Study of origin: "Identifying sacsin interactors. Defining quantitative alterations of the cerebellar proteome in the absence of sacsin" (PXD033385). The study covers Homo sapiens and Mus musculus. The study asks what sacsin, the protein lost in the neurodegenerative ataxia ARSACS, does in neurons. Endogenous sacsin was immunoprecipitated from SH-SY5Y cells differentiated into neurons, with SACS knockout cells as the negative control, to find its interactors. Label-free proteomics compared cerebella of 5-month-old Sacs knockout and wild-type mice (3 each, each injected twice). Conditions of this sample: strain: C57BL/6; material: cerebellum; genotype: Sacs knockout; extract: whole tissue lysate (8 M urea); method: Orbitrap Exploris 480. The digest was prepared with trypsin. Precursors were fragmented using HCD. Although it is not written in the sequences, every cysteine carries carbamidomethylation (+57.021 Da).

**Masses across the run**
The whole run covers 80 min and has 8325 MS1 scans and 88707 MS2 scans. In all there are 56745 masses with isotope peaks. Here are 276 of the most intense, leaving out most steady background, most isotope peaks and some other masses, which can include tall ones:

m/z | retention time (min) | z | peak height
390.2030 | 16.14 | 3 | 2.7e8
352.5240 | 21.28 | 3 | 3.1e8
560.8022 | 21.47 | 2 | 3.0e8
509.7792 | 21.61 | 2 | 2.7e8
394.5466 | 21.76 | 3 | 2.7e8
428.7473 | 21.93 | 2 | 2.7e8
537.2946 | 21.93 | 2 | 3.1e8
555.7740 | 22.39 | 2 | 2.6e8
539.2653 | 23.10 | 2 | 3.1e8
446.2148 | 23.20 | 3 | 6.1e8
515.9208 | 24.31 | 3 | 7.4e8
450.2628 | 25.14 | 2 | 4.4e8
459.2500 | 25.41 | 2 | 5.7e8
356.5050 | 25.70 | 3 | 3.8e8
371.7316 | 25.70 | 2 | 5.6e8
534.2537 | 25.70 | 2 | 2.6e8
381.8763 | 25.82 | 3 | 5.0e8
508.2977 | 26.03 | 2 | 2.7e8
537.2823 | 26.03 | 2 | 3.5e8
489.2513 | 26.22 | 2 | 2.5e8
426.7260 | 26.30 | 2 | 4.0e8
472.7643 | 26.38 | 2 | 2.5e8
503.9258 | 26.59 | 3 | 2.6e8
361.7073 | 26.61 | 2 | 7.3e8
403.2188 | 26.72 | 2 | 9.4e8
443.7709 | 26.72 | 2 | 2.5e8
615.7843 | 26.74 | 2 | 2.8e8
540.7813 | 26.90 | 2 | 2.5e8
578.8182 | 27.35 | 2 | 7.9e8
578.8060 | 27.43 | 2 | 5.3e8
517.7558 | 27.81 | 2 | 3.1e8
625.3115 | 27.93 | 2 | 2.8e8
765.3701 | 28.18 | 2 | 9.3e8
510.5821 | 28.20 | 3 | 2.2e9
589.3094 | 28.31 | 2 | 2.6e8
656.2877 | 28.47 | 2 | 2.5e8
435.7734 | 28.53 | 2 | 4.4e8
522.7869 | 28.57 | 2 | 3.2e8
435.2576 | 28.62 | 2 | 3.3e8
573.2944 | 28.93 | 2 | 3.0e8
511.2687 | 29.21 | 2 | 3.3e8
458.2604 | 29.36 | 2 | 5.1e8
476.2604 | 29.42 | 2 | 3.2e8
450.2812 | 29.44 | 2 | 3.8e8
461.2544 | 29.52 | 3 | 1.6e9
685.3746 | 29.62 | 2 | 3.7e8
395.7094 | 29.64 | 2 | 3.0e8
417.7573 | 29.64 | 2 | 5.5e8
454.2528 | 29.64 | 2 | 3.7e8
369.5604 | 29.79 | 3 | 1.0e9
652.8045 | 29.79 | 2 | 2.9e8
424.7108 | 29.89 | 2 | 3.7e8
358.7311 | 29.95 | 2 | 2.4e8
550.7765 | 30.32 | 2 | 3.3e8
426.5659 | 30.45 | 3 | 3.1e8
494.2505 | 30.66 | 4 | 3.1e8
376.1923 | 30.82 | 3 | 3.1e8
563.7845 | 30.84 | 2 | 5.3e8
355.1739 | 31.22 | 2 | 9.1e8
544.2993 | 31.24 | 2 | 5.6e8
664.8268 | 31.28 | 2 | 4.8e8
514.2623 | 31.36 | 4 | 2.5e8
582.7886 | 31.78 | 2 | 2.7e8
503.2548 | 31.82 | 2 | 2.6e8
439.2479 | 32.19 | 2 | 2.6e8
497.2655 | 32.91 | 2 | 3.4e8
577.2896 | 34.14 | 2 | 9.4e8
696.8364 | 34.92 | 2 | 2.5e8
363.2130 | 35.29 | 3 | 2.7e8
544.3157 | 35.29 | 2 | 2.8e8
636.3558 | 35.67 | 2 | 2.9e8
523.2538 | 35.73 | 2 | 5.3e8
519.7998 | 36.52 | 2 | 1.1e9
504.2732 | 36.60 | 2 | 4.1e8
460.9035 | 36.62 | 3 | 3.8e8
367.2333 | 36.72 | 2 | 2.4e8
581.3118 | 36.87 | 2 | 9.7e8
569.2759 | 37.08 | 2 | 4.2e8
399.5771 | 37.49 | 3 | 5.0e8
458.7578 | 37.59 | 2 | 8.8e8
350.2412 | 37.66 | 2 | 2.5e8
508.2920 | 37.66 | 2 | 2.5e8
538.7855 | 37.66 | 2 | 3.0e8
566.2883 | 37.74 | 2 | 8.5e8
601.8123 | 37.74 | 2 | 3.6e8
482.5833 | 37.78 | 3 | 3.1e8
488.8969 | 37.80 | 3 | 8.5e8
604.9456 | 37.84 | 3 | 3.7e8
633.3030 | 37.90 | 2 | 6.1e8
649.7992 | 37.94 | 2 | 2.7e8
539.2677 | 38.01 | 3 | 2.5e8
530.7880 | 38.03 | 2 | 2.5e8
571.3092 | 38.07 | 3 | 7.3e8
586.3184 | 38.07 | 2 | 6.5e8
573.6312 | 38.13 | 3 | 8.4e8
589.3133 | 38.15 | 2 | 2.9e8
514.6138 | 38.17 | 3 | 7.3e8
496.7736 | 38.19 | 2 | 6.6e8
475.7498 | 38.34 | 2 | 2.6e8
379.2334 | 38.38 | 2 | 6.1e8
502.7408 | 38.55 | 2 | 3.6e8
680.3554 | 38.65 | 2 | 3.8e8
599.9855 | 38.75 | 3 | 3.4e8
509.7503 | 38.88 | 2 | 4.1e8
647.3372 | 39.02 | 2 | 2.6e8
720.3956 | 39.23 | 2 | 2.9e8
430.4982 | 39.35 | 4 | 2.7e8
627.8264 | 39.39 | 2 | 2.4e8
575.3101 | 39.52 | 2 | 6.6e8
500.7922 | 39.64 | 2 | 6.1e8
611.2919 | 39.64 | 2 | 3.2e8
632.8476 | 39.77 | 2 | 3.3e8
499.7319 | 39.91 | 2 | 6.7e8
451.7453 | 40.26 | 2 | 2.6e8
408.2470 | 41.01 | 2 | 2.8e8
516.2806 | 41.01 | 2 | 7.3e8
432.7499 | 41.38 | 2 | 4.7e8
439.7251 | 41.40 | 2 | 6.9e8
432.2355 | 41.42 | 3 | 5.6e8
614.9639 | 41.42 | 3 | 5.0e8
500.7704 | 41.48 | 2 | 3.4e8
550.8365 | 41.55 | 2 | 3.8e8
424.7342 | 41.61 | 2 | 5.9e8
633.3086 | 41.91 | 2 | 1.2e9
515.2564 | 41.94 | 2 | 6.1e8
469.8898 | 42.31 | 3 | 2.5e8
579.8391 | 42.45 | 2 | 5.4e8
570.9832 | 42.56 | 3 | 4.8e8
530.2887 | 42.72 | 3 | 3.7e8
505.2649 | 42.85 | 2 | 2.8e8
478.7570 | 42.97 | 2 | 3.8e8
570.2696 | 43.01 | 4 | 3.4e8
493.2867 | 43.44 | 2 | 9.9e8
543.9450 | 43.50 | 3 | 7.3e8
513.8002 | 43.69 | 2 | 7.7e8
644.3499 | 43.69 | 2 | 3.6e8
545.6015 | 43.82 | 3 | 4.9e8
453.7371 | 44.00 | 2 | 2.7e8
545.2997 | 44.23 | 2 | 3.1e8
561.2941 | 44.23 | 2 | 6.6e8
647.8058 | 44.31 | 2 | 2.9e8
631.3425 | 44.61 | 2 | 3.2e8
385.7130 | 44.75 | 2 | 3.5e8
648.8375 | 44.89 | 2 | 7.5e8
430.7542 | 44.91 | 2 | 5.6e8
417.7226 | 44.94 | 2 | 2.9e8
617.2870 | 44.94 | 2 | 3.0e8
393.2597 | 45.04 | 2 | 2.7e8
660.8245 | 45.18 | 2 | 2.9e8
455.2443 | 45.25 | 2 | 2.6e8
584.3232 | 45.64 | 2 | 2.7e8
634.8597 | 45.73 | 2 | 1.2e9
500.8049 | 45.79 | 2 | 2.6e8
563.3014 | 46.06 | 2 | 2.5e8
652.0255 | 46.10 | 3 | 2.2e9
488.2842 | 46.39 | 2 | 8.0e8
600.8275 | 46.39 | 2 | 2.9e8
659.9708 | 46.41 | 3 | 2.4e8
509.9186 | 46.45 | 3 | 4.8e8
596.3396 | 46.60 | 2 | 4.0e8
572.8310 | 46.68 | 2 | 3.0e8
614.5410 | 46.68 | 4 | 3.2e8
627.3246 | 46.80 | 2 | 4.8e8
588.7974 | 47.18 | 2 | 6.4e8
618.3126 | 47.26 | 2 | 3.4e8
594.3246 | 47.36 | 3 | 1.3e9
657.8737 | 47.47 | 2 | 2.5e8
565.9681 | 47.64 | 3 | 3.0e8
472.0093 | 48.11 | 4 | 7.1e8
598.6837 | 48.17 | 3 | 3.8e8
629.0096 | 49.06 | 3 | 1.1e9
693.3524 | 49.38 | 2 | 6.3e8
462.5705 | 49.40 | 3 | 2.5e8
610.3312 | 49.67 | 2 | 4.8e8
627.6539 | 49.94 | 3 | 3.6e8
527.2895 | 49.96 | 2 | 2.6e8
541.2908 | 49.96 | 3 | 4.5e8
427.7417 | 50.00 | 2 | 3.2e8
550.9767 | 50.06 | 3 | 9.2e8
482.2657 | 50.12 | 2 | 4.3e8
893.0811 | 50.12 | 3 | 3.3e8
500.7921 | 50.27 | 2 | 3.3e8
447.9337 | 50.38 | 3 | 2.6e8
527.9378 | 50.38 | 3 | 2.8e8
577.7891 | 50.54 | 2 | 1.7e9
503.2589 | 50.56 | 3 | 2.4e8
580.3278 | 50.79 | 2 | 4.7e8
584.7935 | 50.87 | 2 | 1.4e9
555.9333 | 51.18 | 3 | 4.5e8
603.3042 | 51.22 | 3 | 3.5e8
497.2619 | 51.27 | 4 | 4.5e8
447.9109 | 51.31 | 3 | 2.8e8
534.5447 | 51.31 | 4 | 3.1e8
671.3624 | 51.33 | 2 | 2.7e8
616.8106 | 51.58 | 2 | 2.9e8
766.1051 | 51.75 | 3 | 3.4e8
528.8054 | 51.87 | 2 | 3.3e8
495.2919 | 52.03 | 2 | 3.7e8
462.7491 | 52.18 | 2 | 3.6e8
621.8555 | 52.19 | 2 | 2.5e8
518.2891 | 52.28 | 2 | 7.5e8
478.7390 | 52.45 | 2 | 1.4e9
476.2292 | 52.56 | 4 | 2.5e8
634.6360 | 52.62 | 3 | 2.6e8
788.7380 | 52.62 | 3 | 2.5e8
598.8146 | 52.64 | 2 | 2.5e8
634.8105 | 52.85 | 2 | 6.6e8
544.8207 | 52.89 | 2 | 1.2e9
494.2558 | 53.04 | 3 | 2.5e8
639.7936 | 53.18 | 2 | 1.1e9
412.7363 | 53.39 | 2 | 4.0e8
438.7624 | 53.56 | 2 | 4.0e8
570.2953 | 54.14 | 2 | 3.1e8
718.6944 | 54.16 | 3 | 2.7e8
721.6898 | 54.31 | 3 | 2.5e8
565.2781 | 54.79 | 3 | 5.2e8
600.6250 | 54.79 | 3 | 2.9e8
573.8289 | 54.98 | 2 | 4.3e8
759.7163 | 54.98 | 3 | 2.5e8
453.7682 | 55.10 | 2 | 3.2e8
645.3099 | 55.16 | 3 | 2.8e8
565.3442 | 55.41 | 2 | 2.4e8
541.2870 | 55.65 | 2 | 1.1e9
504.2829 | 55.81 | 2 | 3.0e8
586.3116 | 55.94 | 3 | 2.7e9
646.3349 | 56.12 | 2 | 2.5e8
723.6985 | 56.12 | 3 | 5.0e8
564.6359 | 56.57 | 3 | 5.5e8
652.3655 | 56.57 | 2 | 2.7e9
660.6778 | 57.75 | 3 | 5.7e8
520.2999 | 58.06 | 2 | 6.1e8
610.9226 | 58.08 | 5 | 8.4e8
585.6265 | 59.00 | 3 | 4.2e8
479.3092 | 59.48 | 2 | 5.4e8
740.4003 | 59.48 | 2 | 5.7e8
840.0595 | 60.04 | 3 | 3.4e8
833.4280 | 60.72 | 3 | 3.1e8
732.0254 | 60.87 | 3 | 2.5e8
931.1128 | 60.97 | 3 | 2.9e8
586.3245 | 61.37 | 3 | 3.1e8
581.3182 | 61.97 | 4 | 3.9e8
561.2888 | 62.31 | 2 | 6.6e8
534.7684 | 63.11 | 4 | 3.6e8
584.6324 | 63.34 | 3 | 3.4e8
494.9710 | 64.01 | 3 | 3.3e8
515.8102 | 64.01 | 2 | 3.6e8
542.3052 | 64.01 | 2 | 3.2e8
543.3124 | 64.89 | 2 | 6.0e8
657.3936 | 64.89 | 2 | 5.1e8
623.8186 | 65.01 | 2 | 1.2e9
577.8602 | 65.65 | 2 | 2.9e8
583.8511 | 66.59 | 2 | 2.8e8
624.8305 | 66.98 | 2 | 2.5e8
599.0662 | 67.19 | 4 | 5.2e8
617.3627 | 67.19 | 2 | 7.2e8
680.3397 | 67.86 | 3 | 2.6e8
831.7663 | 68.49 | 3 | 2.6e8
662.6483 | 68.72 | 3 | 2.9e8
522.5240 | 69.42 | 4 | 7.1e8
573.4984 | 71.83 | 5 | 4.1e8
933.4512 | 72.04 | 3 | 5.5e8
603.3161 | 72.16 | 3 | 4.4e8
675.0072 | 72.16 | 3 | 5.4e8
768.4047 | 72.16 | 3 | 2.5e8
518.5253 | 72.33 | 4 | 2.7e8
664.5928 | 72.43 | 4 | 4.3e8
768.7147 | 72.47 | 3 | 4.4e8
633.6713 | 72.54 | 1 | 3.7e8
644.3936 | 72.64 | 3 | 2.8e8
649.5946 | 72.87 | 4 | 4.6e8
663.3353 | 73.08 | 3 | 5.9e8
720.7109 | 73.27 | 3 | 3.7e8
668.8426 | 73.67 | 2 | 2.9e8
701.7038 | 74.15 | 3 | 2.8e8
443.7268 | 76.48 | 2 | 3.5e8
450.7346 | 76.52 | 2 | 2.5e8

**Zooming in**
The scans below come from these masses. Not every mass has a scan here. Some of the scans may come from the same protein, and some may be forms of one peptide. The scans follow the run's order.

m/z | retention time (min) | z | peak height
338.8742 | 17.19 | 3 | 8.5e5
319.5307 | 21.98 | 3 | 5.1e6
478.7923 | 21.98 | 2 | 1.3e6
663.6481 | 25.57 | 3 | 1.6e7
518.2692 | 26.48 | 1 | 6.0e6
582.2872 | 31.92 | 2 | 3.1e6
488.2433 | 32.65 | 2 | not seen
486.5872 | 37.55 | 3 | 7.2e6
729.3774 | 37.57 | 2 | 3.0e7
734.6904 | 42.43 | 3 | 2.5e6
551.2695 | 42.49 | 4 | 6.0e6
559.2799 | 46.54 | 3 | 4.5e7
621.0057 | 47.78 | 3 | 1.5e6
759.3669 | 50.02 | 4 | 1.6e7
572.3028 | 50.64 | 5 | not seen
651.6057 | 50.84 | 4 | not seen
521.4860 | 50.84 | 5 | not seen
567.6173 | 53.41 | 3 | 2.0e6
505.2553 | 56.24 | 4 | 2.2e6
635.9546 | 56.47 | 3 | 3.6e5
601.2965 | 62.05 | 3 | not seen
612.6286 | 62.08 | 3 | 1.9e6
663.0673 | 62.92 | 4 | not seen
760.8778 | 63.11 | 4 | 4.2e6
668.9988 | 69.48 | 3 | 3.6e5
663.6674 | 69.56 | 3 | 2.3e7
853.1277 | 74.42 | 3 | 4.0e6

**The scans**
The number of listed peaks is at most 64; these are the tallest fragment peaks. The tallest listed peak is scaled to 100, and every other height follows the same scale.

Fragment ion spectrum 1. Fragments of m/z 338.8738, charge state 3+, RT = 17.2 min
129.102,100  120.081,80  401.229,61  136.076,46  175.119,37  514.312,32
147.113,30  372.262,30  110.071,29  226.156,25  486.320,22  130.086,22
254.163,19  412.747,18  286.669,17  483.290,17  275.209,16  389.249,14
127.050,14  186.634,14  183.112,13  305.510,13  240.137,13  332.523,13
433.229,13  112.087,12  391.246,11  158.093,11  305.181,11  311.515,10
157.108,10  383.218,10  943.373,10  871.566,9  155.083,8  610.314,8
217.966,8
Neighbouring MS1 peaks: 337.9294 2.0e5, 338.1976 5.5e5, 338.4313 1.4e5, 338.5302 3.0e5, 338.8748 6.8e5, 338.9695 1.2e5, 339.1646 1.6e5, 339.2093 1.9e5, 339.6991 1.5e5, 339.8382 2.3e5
Candidate: RPFLEPKK
P(correct): 99%
Protein: General transcription factor II-I (Gtf2i, Q9ESZ8)
Labelled peaks:
* 112.087 = immonium R-NH3
* 120.081 = immonium F
* 129.102 = y_1-H2O+
* 130.086 = y_1-NH3+
* 147.113 = y_1+
* 186.634 = y_3++
* 226.156 = int. PK
* 254.163 = b_2+
* 275.209 = y_2+
* 372.262 = y_3+
* 383.218 = b_3-H2O+
* 401.229 = b_3+
* 483.290 = y_4-H2O+
* 486.320 = a_4+
* 514.312 = b_4+

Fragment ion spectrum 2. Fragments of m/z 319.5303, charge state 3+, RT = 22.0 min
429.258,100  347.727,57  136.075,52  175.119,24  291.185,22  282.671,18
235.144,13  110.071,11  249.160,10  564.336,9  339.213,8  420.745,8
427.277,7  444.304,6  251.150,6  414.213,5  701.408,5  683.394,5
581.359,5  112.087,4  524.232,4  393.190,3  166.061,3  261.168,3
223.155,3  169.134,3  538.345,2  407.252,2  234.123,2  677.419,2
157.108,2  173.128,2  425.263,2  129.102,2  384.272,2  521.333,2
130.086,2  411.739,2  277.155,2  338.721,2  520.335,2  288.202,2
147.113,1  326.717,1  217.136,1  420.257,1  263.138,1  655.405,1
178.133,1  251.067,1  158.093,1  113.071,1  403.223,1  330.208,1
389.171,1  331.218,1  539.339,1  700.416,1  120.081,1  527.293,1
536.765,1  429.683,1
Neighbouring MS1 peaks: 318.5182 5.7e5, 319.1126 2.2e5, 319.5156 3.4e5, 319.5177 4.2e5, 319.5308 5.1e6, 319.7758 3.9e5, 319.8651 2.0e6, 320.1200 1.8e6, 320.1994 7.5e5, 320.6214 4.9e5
Candidate: VYLHLRR
P(correct): 99%
Protein: Ubiquitin carboxyl-terminal hydrolase 5 (Usp5, P56399)
Labelled peaks:
* 110.071 = immonium H
* 112.087 = immonium R-NH3
* 136.075 = immonium Y
* 157.108 = y_1-H2O+
* 158.093 = y_1-NH3+
* 175.119 = y_1+
* 223.155 = int. LH-CO
* 235.144 = a_2+
* 249.160 = int. YL-CO
* 251.150 = int. LH
* 263.138 = b_2+
* 277.155 = int. YL
* 282.671 = y_4-NH3++
* 291.185 = y_4++
* 331.218 = y_2+
* 339.213 = y_5-NH3++
* 347.727 = y_5++
* 407.252 = int. HLR
* 414.213 = int. YLH
* 420.745 = y_6-NH3++
* 427.277 = y_3-NH3+
* 429.258 = y_6++
* 444.304 = y_3+
* 520.335 = int. LHLR
* 527.293 = int. YLHL
* 564.336 = y_4-NH3+
* 581.359 = y_4+
* 677.419 = y_5-NH3+

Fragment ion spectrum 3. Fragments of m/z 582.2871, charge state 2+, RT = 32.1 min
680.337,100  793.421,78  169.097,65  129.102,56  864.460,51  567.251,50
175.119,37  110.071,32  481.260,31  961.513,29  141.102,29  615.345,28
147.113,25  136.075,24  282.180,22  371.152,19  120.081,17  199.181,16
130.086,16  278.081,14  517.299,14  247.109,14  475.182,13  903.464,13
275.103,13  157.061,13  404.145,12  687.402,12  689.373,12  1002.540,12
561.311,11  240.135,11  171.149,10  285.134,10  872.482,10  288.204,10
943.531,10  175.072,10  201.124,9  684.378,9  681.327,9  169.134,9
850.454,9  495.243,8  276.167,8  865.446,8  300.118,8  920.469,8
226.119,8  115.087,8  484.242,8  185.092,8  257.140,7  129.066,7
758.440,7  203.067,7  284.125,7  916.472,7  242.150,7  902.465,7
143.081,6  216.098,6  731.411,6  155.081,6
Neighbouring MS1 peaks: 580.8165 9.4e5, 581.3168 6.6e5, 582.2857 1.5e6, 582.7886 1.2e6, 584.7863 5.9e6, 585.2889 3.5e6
Candidate: SDPAILYNDR
P(correct): 99%
Protein: Dual specificity calcium/calmodulin-dependent 3',5'-cyclic nucleotide phosphodiesterase 1C (Pde1c, Q64338)
Labelled peaks:
* 136.075 = immonium Y
* 175.072 = a_2+
* 175.119 = y_1+
* 203.067 = b_2+
* 282.180 = int. PAI
* 284.125 = int. DPA
* 300.118 = b_3+
* 371.152 = b_4+
* 481.260 = y_8++
* 484.242 = b_5+
* 567.251 = y_4+
* 680.337 = y_5+
* 793.421 = y_6+
* 864.460 = y_7+
* 961.513 = y_8+

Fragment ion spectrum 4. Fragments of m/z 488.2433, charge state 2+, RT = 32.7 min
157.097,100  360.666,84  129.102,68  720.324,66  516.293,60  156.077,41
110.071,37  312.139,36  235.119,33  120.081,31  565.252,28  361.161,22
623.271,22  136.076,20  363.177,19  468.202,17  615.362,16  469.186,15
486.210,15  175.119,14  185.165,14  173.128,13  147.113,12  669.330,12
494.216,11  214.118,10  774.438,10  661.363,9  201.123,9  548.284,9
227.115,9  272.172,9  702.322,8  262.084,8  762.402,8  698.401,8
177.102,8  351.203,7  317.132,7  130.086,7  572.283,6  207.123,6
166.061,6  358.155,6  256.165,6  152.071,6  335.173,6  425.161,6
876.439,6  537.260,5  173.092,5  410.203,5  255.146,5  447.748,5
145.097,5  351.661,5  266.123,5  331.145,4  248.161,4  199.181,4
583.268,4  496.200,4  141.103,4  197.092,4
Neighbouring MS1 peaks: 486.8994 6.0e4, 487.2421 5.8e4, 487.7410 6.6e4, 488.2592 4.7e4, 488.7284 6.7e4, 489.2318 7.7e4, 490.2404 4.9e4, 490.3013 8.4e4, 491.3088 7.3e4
Candidate: [+43.0058]-LVPHQMAH
P(correct): 90%
Protein: Cytochrome c oxidase subunit 5B, mitochondrial (Cox5b, P19536)
Labelled peaks:
* 110.071 = immonium H
* 129.102 = a_1+
* 156.077 = y_1+
* 157.097 = b_1+
* 207.123 = int. PH-CO
* 227.115 = y_2+
* 235.119 = int. PH
* 256.165 = b_2+
* 266.123 = int. HQ
* 312.139 = y_5++
* 331.145 = int. QMA
* 358.155 = y_3+
* 360.666 = y_6++
* 363.177 = int. PHQ
* 410.203 = y_7++
* 468.202 = y_4-H2O+
* 469.186 = y_4-NH3+
* 486.210 = y_4+
* 494.216 = int. PHQM
* 565.252 = int. PHQMA
* 623.271 = y_5+
* 720.324 = y_6+

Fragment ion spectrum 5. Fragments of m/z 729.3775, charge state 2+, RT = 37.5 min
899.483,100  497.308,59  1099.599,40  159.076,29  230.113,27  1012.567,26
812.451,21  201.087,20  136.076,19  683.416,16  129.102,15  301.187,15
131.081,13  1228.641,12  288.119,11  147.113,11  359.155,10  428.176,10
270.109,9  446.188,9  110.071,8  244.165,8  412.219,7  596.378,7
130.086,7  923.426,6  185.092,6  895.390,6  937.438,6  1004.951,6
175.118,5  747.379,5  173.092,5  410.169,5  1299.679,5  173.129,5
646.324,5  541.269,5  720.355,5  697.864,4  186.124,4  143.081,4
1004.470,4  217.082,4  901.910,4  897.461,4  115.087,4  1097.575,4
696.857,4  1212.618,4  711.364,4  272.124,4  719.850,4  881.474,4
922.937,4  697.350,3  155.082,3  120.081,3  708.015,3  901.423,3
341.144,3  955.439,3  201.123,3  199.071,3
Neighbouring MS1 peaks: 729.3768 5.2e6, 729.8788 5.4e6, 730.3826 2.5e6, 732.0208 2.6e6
Candidate: SAAESISESVPVGPK
P(correct): 99%
Protein: Ubiquitin carboxyl-terminal hydrolase 5 (Usp5, P56399)
Labelled peaks:
* 115.087 = int. AA-CO
* 129.102 = y_1-H2O+
* 130.086 = y_1-NH3+
* 131.081 = a_2+
* 143.081 = int. AA
* 147.113 = y_1+
* 155.082 = int. GP
* 159.076 = b_2+
* 173.092 = int. AE-CO
* 173.129 = int. SI-CO
* 199.071 = int. ES-H2O
* 201.087 = int. AE
* 201.123 = int. SI
* 217.082 = int. ES
* 230.113 = b_3+
* 244.165 = y_2+
* 270.109 = int. AES-H2O
* 272.124 = int. AAE
* 288.119 = int. AES
* 301.187 = y_3+
* 341.144 = b_4-H2O+
* 359.155 = b_4+
* 428.176 = b_5-H2O+
* 446.188 = b_5+
* 497.308 = y_5+
* 596.378 = y_6+
* 812.451 = y_8+
* 881.474 = y_9-H2O+
* 899.483 = y_9+
* 1012.567 = y_10+
* 1099.599 = y_11+
* 1228.641 = y_12+
* 1299.679 = y_13+

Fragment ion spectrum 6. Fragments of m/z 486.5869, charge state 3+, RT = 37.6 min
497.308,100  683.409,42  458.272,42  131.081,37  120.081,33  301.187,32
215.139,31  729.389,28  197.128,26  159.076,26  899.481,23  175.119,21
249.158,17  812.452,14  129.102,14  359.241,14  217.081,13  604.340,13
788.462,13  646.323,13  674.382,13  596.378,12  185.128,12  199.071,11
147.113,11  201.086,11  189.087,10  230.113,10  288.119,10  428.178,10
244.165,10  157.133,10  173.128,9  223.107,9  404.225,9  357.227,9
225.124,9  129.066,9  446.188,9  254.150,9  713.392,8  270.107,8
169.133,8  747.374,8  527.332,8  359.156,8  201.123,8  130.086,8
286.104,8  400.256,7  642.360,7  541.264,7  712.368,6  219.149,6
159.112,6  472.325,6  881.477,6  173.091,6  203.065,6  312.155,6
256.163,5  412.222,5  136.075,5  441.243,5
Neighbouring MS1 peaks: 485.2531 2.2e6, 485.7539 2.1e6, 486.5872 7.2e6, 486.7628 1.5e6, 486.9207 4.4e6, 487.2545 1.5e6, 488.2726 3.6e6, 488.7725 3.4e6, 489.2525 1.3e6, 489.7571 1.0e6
The same neutral mass as scan 5, at another charge and at about the same time. The peaks in common include scan 5's b_5+, y_1+, y_2+, y_3+, y_5+, y_6+, y_8+ and y_9+.
Candidate: SAAESISESVPVGPK
P(correct): 99%
Protein: Ubiquitin carboxyl-terminal hydrolase 5 (Usp5, P56399)
Labelled peaks:
* 129.102 = y_1-H2O+
* 130.086 = y_1-NH3+
* 131.081 = a_2+
* 147.113 = y_1+
* 159.076 = b_2+
* 169.133 = int. VP-CO
* 173.091 = int. AE-CO
* 173.128 = int. SI-CO
* 189.087 = int. ES-CO
* 197.128 = int. VP
* 199.071 = int. ES-H2O
* 201.086 = int. AE
* 201.123 = int. SI
* 217.081 = int. ES
* 230.113 = b_3+
* 244.165 = y_2+
* 249.158 = y_5++
* 254.150 = int. PVG
* 270.107 = int. AES-H2O
* 288.119 = int. AES
* 301.187 = y_3+
* 359.156 = b_4+
* 400.256 = y_4+
* 428.178 = b_5-H2O+
* 441.243 = y_9-H2O++
* 446.188 = b_5+
* 497.308 = y_5+
* 541.264 = b_6-H2O+
* 596.378 = y_6+
* 683.409 = y_7+
* 812.452 = y_8+
* 881.477 = y_9-H2O+
* 899.481 = y_9+

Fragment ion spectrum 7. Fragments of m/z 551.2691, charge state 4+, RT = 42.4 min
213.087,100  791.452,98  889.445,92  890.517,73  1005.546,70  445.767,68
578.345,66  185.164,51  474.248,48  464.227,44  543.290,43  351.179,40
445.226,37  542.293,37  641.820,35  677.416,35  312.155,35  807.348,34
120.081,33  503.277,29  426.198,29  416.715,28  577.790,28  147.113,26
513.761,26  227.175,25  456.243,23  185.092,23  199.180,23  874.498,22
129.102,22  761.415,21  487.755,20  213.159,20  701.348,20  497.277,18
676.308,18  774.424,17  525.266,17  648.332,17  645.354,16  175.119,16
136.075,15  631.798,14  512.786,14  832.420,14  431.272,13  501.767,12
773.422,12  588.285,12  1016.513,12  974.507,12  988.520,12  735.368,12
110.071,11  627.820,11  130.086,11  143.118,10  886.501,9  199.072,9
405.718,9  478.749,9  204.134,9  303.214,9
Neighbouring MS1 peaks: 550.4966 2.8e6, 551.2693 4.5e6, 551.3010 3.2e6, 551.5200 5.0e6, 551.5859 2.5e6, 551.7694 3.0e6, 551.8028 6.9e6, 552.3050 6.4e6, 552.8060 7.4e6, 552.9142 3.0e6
Candidate: RRAMADPEVQQIMSDPAMR
P(correct): 99%
Protein: Stress-induced-phosphoprotein 1 (Stip1, Q60864)
Labelled peaks:
* 175.119 = y_1+
* 351.179 = b_6++
* 464.227 = b_8++
* 474.248 = y_4+
* 497.277 = b_4-H2O+
* 513.761 = b_9++
* 577.790 = b_10++
* 641.820 = b_11++
* 676.308 = y_6+
* 701.348 = b_6+
* 807.348 = y_7+

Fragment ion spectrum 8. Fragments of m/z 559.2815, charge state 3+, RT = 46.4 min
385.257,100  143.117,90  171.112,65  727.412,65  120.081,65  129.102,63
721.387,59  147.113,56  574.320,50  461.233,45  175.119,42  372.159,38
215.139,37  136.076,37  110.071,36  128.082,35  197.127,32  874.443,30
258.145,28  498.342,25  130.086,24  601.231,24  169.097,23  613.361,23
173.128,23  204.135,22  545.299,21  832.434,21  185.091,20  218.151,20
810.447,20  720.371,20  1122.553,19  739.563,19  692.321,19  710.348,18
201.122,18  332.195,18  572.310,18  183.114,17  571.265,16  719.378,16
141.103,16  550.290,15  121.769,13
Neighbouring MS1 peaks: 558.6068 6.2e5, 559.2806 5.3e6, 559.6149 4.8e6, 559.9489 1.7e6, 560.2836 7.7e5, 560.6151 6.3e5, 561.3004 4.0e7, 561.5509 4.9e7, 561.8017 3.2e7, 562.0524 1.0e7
Candidate: GLSPAQADSQFLENAK
P(correct): 99%
Protein: Band 4.1-like protein 2 (Epb41l2, O70318)
Labelled peaks:
* 120.081 = immonium F
* 129.102 = y_1-H2O+
* 130.086 = y_1-NH3+
* 143.117 = a_2+
* 147.113 = y_1+
* 171.112 = b_2+
* 201.122 = y_2-NH3+
* 218.151 = y_2+
* 258.145 = b_3+
* 332.195 = y_3+
* 461.233 = y_4+
* 574.320 = y_5+
* 721.387 = y_6+
* 832.434 = y_7-NH3+
* 1122.553 = y_10+

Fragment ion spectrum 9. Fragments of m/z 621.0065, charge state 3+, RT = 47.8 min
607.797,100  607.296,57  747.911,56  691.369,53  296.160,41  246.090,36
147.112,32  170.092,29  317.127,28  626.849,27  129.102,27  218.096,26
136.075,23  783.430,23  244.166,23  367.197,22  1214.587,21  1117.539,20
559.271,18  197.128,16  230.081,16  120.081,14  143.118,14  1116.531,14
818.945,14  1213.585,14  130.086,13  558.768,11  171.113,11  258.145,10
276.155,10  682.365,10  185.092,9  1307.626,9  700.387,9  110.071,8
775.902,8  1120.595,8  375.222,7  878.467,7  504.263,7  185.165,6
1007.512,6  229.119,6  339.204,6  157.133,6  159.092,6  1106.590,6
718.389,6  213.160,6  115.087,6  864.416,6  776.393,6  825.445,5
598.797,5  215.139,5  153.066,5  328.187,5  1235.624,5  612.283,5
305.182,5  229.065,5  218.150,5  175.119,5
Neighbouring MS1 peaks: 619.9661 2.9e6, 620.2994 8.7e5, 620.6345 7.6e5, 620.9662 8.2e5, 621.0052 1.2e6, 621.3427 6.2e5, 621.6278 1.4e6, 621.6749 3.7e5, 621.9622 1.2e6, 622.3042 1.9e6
Candidate: [-18.0106]-EIAALEGERPLPVEVEK
P(correct): 75%
Protein: Hepatoma-derived growth factor (Hdgf, P51859), if the peptide is right
Labelled peaks:
* 129.102 = y_1-H2O+
* 130.086 = y_1-NH3+
* 147.112 = y_1+
* 197.128 = a_2+
* 258.145 = y_2-H2O+
* 276.155 = y_2+
* 296.160 = b_3+
* 328.187 = int. VEV
* 339.204 = a_4+
* 367.197 = b_4+
* 375.222 = y_3+
* 504.263 = y_4+
* 626.849 = y_11++
* 691.369 = y_12++
* 700.387 = y_6+
* 747.911 = y_13++
* 783.430 = y_14++
* 818.945 = y_15++

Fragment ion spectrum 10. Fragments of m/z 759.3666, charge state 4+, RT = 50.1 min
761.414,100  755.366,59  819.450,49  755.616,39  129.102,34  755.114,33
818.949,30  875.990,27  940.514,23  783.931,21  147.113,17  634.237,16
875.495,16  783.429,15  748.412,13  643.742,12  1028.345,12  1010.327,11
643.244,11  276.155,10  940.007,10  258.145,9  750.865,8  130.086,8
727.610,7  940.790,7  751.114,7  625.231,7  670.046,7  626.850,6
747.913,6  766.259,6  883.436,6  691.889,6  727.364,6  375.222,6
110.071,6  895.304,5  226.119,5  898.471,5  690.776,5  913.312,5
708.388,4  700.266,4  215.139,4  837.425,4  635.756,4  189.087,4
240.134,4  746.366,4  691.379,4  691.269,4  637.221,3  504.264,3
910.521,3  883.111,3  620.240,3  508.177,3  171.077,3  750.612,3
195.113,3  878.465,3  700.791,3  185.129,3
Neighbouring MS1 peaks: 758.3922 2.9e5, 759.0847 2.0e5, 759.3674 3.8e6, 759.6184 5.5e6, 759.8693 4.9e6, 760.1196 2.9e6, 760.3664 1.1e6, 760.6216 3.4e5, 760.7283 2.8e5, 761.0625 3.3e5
Candidate: ESGDHEEEDKEIAALEGERPLPVEVEK
P(correct): 99%
Protein: Hepatoma-derived growth factor (Hdgf, P51859)
Labelled peaks:
* 110.071 = immonium H
* 129.102 = y_1-H2O+
* 130.086 = y_1-NH3+
* 147.113 = y_1+
* 189.087 = a_2+
* 258.145 = y_2-H2O+
* 276.155 = y_2+
* 375.222 = y_3+
* 504.264 = y_4+
* 508.177 = b_5-H2O+
* 626.850 = y_11++
* 634.237 = b_11-H2O++
* 637.221 = b_6-H2O+
* 643.244 = b_11++
* 643.742 = b_11++ iso1
* 690.776 = b_12-H2O++
* 691.269 = b_12-NH3++
* 691.379 = y_12++
* 747.913 = y_13++
* 755.114 = prec-NH3++++
* 755.366 = prec-NH3++++ iso1
* 755.616 = prec-NH3++++ iso2
* 766.259 = b_7-H2O+
* 783.429 = y_14++
* 783.931 = y_14++ iso1
* 818.949 = y_15++
* 819.450 = y_15++ iso1
* 875.495 = y_16++
* 875.990 = y_16++ iso1
* 895.304 = b_8-H2O+
* 910.521 = y_8+
* 913.312 = b_8+
* 940.007 = y_17++
* 940.514 = y_17++ iso1
* 1010.327 = b_9-H2O+
* 1028.345 = b_9+

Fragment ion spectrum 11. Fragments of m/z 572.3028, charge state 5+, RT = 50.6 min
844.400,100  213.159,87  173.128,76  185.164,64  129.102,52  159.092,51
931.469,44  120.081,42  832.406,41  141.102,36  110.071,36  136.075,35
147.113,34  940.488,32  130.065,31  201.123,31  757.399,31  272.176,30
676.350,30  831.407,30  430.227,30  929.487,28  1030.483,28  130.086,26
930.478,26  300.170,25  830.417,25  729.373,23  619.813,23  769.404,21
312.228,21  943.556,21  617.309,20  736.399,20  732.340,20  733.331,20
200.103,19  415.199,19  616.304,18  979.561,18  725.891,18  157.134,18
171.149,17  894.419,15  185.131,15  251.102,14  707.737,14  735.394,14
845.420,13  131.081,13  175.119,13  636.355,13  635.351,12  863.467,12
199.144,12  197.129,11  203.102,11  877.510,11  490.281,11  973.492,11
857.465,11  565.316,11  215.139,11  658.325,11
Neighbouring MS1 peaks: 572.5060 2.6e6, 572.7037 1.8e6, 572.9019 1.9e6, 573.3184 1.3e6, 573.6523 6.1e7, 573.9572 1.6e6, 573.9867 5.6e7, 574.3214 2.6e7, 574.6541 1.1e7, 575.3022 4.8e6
Candidate: SLAINPKDPPTWSVLAGHSHTVSDSIK
P(correct): 90%
Protein: Talin-2 (Tln2, Q71LX4)
Labelled peaks:
* 110.071 = immonium H
* 129.102 = y_1-H2O+
* 130.086 = y_1-NH3+
* 147.113 = y_1+
* 159.092 = immonium W
* 173.128 = a_2+
* 201.123 = b_2+
* 619.813 = y_12++
* 676.350 = y_13++
* 725.891 = y_14++
* 769.404 = y_15++
* 973.492 = y_9+
Looks chimeric with: IWDLADPEGK [z=2] - b_2+ 300.170, b_3+ 415.199, y_4+ 430.227, y_7+ 729.373, y_8+ 844.400, y_9+ 1030.483

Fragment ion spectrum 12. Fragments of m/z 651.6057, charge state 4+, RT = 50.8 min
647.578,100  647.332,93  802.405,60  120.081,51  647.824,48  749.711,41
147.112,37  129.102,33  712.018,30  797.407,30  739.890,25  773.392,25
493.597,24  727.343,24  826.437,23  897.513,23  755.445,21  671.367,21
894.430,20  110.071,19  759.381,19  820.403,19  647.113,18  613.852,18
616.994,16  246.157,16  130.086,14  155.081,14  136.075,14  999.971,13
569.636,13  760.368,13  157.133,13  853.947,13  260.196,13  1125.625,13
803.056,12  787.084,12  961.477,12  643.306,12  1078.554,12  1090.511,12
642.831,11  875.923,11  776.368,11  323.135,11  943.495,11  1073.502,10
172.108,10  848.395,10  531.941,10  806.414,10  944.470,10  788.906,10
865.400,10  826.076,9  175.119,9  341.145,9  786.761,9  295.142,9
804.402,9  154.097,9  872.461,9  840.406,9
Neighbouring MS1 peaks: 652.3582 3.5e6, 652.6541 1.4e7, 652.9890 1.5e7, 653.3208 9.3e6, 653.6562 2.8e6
Candidate: RIVITGDAALDHDQALAQAIREAR
P(correct): 90%
Protein: Band 4.1-like protein 2 (Epb41l2, O70318)
Labelled peaks:
* 110.071 = immonium H
* 175.119 = y_1+
* 246.157 = y_2+
* 493.597 = y_13+++
* 531.941 = y_14+++
* 569.636 = y_15+++
* 613.852 = y_11++
* 616.994 = y_17+++
* 671.367 = y_12++
* 739.890 = y_13++
* 755.445 = b_7+
* 786.761 = b_22+++
* 788.906 = b_15++
* 797.407 = y_14++
* 853.947 = y_15++
* 872.461 = b_17-NH3++
* 897.513 = b_9+
* 1125.625 = b_11+

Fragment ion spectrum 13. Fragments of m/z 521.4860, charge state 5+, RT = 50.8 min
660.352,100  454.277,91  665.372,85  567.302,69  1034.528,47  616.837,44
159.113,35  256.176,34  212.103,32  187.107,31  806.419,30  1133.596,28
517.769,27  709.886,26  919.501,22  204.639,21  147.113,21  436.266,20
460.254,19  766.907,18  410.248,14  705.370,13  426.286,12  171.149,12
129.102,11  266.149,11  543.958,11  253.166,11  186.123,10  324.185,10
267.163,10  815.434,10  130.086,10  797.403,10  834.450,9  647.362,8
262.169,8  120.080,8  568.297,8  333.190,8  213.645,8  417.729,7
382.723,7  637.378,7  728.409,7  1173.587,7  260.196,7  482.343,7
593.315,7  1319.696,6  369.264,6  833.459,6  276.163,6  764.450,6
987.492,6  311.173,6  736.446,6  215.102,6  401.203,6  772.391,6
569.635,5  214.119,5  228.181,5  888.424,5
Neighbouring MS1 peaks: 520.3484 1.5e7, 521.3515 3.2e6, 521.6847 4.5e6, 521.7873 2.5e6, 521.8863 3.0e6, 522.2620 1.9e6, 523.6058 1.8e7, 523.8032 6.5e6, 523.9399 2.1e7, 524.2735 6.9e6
Candidate: RIVITGDAALDHDQALAQAIREAR
P(correct): 90%
Protein: Band 4.1-like protein 2 (Epb41l2, O70318)
Labelled peaks:
* 253.166 = b_2-NH3+
* 266.149 = y_4++
* 369.264 = b_3+
* 482.343 = b_4+
* 569.635 = y_15+++
* 593.315 = y_16+++
* 797.403 = y_14++

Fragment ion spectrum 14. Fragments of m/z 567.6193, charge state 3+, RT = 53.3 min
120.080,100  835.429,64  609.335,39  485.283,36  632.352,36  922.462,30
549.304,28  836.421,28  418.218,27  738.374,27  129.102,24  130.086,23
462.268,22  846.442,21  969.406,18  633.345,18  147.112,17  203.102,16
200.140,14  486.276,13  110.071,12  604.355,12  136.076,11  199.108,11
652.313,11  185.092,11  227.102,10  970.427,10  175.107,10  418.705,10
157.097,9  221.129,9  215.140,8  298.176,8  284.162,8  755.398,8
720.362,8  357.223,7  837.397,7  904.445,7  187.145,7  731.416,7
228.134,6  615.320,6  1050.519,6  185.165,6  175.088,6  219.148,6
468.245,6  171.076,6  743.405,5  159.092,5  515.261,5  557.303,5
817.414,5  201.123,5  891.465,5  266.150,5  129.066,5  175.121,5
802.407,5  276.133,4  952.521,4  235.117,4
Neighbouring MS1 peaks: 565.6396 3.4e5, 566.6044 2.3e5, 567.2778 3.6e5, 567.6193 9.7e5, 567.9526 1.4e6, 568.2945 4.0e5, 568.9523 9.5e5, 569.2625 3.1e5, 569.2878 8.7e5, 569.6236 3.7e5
Candidate: TTLSTFQSPEFSVTR
P(correct): 99%
Protein: Sorting nexin-5 (Snx5, Q9D8U8)
Labelled peaks:
* 120.080 = immonium F
* 175.107 = a_2+
* 175.121 = y_1+
* 185.092 = b_2-H2O+
* 187.145 = int. TL-CO
* 199.108 = int. PE-CO
* 201.123 = int. LS
* 203.102 = b_2+
* 215.140 = int. TL
* 227.102 = int. PE
* 276.133 = int. FQ
* 298.176 = b_3-H2O+
* 357.223 = y_3-H2O+
* 418.218 = y_7++
* 462.268 = y_4+
* 609.335 = y_5+
* 720.362 = y_6-H2O+
* 738.374 = y_6+
* 817.414 = y_7-H2O+
* 835.429 = y_7+
* 904.445 = y_8-H2O+
* 922.462 = y_8+
* 1050.519 = y_9+

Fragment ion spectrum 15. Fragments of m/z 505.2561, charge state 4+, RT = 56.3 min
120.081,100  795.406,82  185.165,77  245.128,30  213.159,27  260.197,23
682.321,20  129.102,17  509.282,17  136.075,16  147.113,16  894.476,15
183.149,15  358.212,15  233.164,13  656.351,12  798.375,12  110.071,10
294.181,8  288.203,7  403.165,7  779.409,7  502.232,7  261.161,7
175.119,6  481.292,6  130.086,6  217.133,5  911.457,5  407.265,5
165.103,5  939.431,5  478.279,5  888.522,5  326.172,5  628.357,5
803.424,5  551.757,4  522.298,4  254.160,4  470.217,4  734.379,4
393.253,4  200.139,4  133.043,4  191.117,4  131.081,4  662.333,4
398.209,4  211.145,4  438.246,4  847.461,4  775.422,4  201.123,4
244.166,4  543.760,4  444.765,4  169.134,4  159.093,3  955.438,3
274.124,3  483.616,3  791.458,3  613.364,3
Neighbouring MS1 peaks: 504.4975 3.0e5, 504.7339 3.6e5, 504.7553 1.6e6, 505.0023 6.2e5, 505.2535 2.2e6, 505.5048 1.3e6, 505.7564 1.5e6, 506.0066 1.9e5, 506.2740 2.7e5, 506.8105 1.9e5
Candidate: RPPSAFFLFCSEYRP[+15.9949]K
P(correct): 25%
Protein: High mobility group protein B1 (Hmgb1, P63158), if the peptide is right
Labelled peaks:
* 120.081 = immonium F
* 129.102 = y_1-H2O+
* 130.086 = y_1-NH3+
* 133.043 = immonium C(cam)
* 136.075 = immonium Y
* 147.113 = y_1+
* 254.160 = b_2+
* 398.209 = y_6++
* 438.246 = b_4+
* 481.292 = a_5+
* 509.282 = b_5+
* 551.757 = y_8++
* 628.357 = a_6+
* 656.351 = b_6+
* 775.422 = a_7+
* 795.406 = y_6+
* 803.424 = b_7+
* 955.438 = y_7+

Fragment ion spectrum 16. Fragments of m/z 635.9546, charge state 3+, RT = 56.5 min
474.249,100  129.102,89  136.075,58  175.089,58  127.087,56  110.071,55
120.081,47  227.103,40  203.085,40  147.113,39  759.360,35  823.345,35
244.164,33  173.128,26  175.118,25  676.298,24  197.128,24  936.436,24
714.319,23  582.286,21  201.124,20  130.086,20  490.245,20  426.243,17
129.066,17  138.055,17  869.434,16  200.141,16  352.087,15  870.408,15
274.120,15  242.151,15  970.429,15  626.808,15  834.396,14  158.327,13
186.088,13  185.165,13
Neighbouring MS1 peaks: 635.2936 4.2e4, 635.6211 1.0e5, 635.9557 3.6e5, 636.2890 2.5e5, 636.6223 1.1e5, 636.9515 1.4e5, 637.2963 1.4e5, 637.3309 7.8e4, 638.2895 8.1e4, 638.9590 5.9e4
Against scan 7, the neutral mass is about 296.21 Da lighter. The peaks in common include that scan's y_1+, y_4+ and y_6+.
Candidate: AMADPEVQQIM[+15.9949]SDPAMR
P(correct): 98%
Protein: Stress-induced-phosphoprotein 1 (Stip1, Q60864)
Labelled peaks:
* 175.089 = a_2+
* 175.118 = y_1+
* 203.085 = b_2+
* 274.120 = b_3+
* 474.249 = y_4+
* 582.286 = int. PEVQQ
* 676.298 = y_6+
* 714.319 = b_7+
* 759.360 = y_13++
* 823.345 = y_7+
* 936.436 = y_8+
* 970.429 = b_9+

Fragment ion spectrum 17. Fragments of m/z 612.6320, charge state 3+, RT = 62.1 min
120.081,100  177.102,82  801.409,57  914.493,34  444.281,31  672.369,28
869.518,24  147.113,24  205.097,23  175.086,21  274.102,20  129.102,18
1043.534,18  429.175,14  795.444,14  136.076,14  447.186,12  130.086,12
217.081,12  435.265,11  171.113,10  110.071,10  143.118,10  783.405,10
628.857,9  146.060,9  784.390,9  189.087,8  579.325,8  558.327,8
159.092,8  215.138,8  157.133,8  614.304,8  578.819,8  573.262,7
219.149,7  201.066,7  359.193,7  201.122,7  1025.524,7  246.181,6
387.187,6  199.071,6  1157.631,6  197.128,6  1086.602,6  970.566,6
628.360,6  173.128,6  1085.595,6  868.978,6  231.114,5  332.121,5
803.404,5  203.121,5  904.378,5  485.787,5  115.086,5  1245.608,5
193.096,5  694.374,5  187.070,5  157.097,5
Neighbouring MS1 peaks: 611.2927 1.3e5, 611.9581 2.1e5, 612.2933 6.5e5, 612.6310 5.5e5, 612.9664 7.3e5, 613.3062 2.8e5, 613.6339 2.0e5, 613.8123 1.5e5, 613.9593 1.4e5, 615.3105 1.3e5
Candidate: GFSEGLW[+15.9949]EIENNPTVK
P(correct): 90%
Protein: Hepatoma-derived growth factor (Hdgf, P51859)
Labelled peaks:
* 120.081 = immonium F
* 129.102 = y_1-H2O+
* 130.086 = y_1-NH3+
* 143.118 = int. GL-CO
* 147.113 = y_1+
* 159.092 = immonium W
* 171.113 = int. GL
* 173.128 = int. TV-CO
* 177.102 = a_2+
* 187.070 = int. EG
* 189.087 = int. SE-CO
* 199.071 = int. SE-H2O
* 201.122 = int. TV
* 205.097 = b_2+
* 217.081 = int. SE
* 246.181 = y_2+
* 274.102 = int. SEG
* 332.121 = int. W[+15.9949]E
* 387.187 = int. SEGL
* 444.281 = y_4+
* 558.327 = y_5+
* 573.262 = b_6-H2O+
* 614.304 = y_10-H2O++
* 672.369 = y_6+
* 783.405 = y_7-H2O+
* 784.390 = y_7-NH3+
* 801.409 = y_7+
* 904.378 = b_8-H2O+
* 914.493 = y_8+
* 1025.524 = y_9-H2O+
* 1043.534 = y_9+
* 1245.608 = y_10+

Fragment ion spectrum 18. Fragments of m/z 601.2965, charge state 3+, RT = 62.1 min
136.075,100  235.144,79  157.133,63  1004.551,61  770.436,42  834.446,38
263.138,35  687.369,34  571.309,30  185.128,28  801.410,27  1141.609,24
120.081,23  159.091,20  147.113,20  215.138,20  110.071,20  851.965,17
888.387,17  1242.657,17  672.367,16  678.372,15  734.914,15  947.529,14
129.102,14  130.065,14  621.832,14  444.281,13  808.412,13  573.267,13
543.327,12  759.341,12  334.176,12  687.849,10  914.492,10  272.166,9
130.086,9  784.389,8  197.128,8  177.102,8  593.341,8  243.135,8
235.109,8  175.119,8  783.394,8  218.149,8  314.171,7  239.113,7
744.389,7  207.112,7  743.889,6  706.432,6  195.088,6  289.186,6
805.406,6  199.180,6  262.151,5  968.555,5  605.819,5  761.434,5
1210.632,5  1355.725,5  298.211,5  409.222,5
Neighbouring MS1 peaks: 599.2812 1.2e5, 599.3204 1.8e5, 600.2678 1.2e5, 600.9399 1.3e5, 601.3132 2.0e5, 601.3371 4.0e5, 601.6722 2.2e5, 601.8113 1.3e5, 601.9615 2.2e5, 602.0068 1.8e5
Candidate: GFS[-18.0106]EGLWEIENNPTVK
P(correct): 20%
Close rivals: GFSE[-18.0106]GLWEIENNPTVK - 15%
The doubt is over which residue is modified.
Protein: Hepatoma-derived growth factor (Hdgf, P51859), if the peptide is right
Labelled peaks (best match):
* 120.081 = immonium F
* 129.102 = y_1-H2O+
* 130.086 = y_1-NH3+
* 147.113 = y_1+
* 159.091 = immonium W
* 177.102 = a_2+
* 444.281 = y_4+
* 573.267 = b_6+
* 672.367 = y_6+
* 759.341 = b_7+
* 783.394 = y_7-H2O+
* 784.389 = y_7-NH3+
* 801.410 = y_7+
* 888.387 = b_8+
* 914.492 = y_8+

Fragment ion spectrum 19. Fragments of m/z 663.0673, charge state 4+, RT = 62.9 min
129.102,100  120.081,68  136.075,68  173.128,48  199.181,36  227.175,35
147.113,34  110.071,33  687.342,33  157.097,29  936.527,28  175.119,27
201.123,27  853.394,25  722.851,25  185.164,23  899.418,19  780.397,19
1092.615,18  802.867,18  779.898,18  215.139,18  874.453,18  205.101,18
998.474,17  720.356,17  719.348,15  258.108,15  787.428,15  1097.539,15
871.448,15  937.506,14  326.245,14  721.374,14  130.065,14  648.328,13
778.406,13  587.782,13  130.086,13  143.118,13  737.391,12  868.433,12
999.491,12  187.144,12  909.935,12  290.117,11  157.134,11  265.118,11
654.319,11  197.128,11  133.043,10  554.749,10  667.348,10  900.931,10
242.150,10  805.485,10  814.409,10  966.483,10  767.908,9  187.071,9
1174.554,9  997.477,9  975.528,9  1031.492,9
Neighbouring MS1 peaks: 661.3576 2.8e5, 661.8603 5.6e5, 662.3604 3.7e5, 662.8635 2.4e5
Candidate: GVGSSMAQLLTCAAQGNEHYTGVAAR
P(correct): 90%
Protein: Talin-2 (Tln2, Q71LX4)
Labelled peaks:
* 110.071 = immonium H
* 129.102 = a_2+
* 133.043 = immonium C(cam)
* 136.075 = immonium Y
* 157.097 = b_2+
* 175.119 = y_1+
* 242.150 = int. VAA
* 290.117 = int. SMA
* 587.782 = y_11++
* 687.342 = y_13++
* 720.356 = y_7-NH3+
* 722.851 = y_14++
* 737.391 = y_7+
* 802.867 = y_15++
* 853.394 = y_16++
* 874.453 = y_8+
* 900.931 = y_17-H2O++
* 909.935 = y_17++
* 966.483 = y_18++
* 1174.554 = y_11+

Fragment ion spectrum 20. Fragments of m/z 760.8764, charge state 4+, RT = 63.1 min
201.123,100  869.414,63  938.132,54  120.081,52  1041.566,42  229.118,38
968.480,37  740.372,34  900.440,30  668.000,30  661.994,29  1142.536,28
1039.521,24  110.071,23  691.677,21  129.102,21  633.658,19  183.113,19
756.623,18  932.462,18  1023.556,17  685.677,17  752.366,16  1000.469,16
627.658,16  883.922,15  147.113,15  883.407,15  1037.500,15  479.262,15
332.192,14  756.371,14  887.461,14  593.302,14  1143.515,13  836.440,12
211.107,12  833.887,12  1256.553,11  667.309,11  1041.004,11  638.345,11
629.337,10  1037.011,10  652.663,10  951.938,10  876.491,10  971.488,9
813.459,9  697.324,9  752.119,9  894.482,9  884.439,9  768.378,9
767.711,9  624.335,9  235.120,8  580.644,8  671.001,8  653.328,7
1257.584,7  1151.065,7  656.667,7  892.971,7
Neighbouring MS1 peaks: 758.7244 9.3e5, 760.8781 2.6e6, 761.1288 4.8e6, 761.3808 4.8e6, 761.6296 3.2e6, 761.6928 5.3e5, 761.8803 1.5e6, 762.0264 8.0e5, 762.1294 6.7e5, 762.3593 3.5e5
Candidate: EVLAGRPLFPHVLCHN[+0.9840]CAVEFNFGQK
P(correct): 60%
Close rivals: EVLAGR[+0.9840]PLFPHVLCHNCAVEFNFGQK - 15%
The doubt is over which residue is modified.
Protein: Heterogeneous nuclear ribonucleoprotein U (HNRNPU, Q00839, Homo sapiens), if the peptide is right
Labelled peaks (best match):
* 110.071 = immonium H
* 120.081 = immonium F
* 129.102 = y_1-H2O+
* 147.113 = y_1+
* 201.123 = a_2+
* 211.107 = b_2-H2O+
* 229.118 = b_2+
* 235.120 = int. PH
* 332.192 = y_3+
* 479.262 = y_4+
* 593.302 = y_5+
* 668.000 = b_17+++
* 691.677 = b_18+++
* 740.372 = y_6+
* 756.371 = prec-H2O++++
* 756.623 = prec-NH3++++
* 767.711 = b_20+++
* 869.414 = y_7+
* 900.440 = y_23+++
* 938.132 = y_24+++
* 968.480 = y_8+
* 1037.011 = b_18++
* 1039.521 = y_9+
* 1151.065 = b_20++

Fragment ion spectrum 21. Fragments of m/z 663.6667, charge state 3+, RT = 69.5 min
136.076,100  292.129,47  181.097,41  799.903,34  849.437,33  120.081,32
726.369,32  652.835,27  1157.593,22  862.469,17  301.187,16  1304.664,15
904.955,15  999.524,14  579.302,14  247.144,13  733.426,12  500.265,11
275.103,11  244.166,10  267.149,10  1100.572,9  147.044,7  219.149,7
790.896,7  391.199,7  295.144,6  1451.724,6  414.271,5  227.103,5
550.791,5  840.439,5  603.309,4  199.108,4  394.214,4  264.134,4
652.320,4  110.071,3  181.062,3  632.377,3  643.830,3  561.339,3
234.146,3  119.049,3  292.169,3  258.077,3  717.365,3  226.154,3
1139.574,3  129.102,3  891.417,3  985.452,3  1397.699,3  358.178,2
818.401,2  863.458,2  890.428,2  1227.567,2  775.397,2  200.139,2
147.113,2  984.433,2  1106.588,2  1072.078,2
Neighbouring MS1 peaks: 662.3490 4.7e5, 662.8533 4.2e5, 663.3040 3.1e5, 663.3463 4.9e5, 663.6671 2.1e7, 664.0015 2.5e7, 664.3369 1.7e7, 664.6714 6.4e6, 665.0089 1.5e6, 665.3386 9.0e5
Candidate: YQVFFFGTHETAFLGPK
P(correct): 99%
Protein: Hepatoma-derived growth factor (Hdgf, P51859)
Labelled peaks:
* 110.071 = immonium H
* 120.081 = immonium F
* 129.102 = y_1-H2O+
* 136.076 = immonium Y
* 147.113 = y_1+
* 219.149 = int. VF-CO
* 226.154 = y_2-H2O+
* 244.166 = y_2+
* 247.144 = int. VF
* 264.134 = a_2+
* 267.149 = int. FF-CO
* 275.103 = b_2-NH3+
* 292.129 = b_2+
* 295.144 = int. FF
* 301.187 = y_3+
* 391.199 = b_3+
* 394.214 = int. VFF
* 414.271 = y_4+
* 500.265 = y_9++
* 550.791 = y_10++
* 561.339 = y_5+
* 579.302 = y_11++
* 632.377 = y_6+
* 643.830 = y_12-H2O++
* 652.835 = y_12++
* 717.365 = y_13-H2O++
* 726.369 = y_13++
* 733.426 = y_7+
* 790.896 = y_14-H2O++
* 799.903 = y_14++
* 840.439 = y_15-H2O++
* 849.437 = y_15++
* 862.469 = y_8+
* 904.955 = y_16-NH3++
* 999.524 = y_9+
* 1100.572 = y_10+
* 1139.574 = y_11-H2O+
* 1157.593 = y_11+
* 1304.664 = y_12+
* 1451.724 = y_13+

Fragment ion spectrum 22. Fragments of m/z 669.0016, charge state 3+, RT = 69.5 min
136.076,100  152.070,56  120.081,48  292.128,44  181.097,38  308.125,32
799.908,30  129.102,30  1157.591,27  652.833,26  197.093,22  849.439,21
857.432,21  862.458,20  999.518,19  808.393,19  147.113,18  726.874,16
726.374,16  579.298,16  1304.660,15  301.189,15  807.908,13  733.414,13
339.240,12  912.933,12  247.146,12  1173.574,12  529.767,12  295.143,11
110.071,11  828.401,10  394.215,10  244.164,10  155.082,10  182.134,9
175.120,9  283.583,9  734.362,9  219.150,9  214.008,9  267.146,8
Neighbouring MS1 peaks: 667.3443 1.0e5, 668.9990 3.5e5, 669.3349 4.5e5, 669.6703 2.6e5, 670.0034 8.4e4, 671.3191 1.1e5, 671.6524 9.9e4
Candidate: unknown

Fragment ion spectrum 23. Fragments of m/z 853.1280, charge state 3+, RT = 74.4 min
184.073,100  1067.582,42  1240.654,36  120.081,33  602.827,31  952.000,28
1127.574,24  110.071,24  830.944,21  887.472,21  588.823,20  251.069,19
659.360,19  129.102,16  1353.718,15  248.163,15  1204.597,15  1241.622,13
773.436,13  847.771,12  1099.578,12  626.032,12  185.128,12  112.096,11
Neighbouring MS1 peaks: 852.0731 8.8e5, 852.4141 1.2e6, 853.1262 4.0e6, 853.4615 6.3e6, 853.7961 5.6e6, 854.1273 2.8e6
Candidate: IDRDVQILNHILDDIEFFITK
P(correct): 90%
Protein: Epidermal growth factor receptor kinase substrate 8 (Eps8, Q08509)
Labelled peaks:
* 110.071 = immonium H
* 120.081 = immonium F
* 129.102 = y_1-H2O+
* 248.163 = y_2+
* 602.827 = b_10++
* 659.360 = b_11++
* 773.436 = b_13++
* 830.944 = b_14++
* 887.472 = b_15++
* 952.000 = b_16++
* 1067.582 = b_9+
* 1127.574 = y_9+
* 1240.654 = y_10+
* 1353.718 = y_11+

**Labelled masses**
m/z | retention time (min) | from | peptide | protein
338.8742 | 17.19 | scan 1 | RPFLEPKK | Gtf2i
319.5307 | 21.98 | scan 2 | VYLHLRR | Usp5
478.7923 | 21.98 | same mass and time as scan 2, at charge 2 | VYLHLRR | Usp5
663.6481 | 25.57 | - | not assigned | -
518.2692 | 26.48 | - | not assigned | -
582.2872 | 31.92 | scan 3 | SDPAILYNDR | Pde1c
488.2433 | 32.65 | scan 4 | [+43.0058]-LVPHQMAH | Cox5b
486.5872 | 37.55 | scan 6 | SAAESISESVPVGPK | Usp5
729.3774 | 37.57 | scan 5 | SAAESISESVPVGPK | Usp5
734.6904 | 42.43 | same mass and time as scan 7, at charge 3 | RRAMADPEVQQIMSDPAMR | Stip1
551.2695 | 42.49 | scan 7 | RRAMADPEVQQIMSDPAMR | Stip1
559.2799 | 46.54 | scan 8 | GLSPAQADSQFLENAK | Epb41l2
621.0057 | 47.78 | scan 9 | [-18.0106]-EIAALEGERPLPVEVEK (uncertain) | Hdgf, if the peptide is right
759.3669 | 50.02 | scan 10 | ESGDHEEEDKEIAALEGERPLPVEVEK | Hdgf
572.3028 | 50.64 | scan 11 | SLAINPKDPPTWSVLAGHSHTVSDSIK | Tln2
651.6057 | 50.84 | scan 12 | RIVITGDAALDHDQALAQAIREAR | Epb41l2
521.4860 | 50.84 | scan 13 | RIVITGDAALDHDQALAQAIREAR | Epb41l2
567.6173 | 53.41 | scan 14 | TTLSTFQSPEFSVTR | Snx5
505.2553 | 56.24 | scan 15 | RPPSAFFLFCSEYRP[+15.9949]K (only a guess) | Hmgb1, if the peptide is right
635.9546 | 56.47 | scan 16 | AMADPEVQQIM[+15.9949]SDPAMR | Stip1
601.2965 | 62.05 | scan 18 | GFS[-18.0106]EGLWEIENNPTVK (only a guess) | Hdgf, if the peptide is right
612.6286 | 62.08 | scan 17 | GFSEGLW[+15.9949]EIENNPTVK | Hdgf
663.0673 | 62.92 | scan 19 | GVGSSMAQLLTCAAQGNEHYTGVAAR | Tln2
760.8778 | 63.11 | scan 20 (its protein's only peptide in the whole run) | EVLAGRPLFPHVLCHN[+0.9840]CAVEFNFGQK (uncertain) | HNRNPU, if the peptide is right (rests on one peptide)
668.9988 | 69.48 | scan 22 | not assigned | -
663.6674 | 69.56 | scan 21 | YQVFFFGTHETAFLGPK | Hdgf
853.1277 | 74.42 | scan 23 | IDRDVQILNHILDDIEFFITK | Eps8

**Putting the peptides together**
- Scans 2, 5 and 6: 2 peptides of Ubiquitin carboxyl-terminal hydrolase 5 (Usp5, P56399). These scans cover residues 69-75 and 779-793 of its 858 residues.
- Scans 7 and 16: 2 peptides of Stress-induced-phosphoprotein 1 (Stip1, Q60864). These scans cover residues 487-505 of its 543 residues.
- Scans 8, 12 and 13: 2 peptides of Band 4.1-like protein 2 (Epb41l2, O70318). These scans cover residues 377-392 and 940-963 of its 988 residues.
- Scans 10, 17 and 21: 3 peptides of Hepatoma-derived growth factor (Hdgf, P51859). These scans cover residues 45-61, 81-96 and 171-197 of its 237 residues. Scans 9 and 18 may belong here too.
- Scans 11 and 19: 2 peptides of Talin-2 (Tln2, Q71LX4). These scans cover residues 1100-1125 and 1622-1648 of its 2375 residues.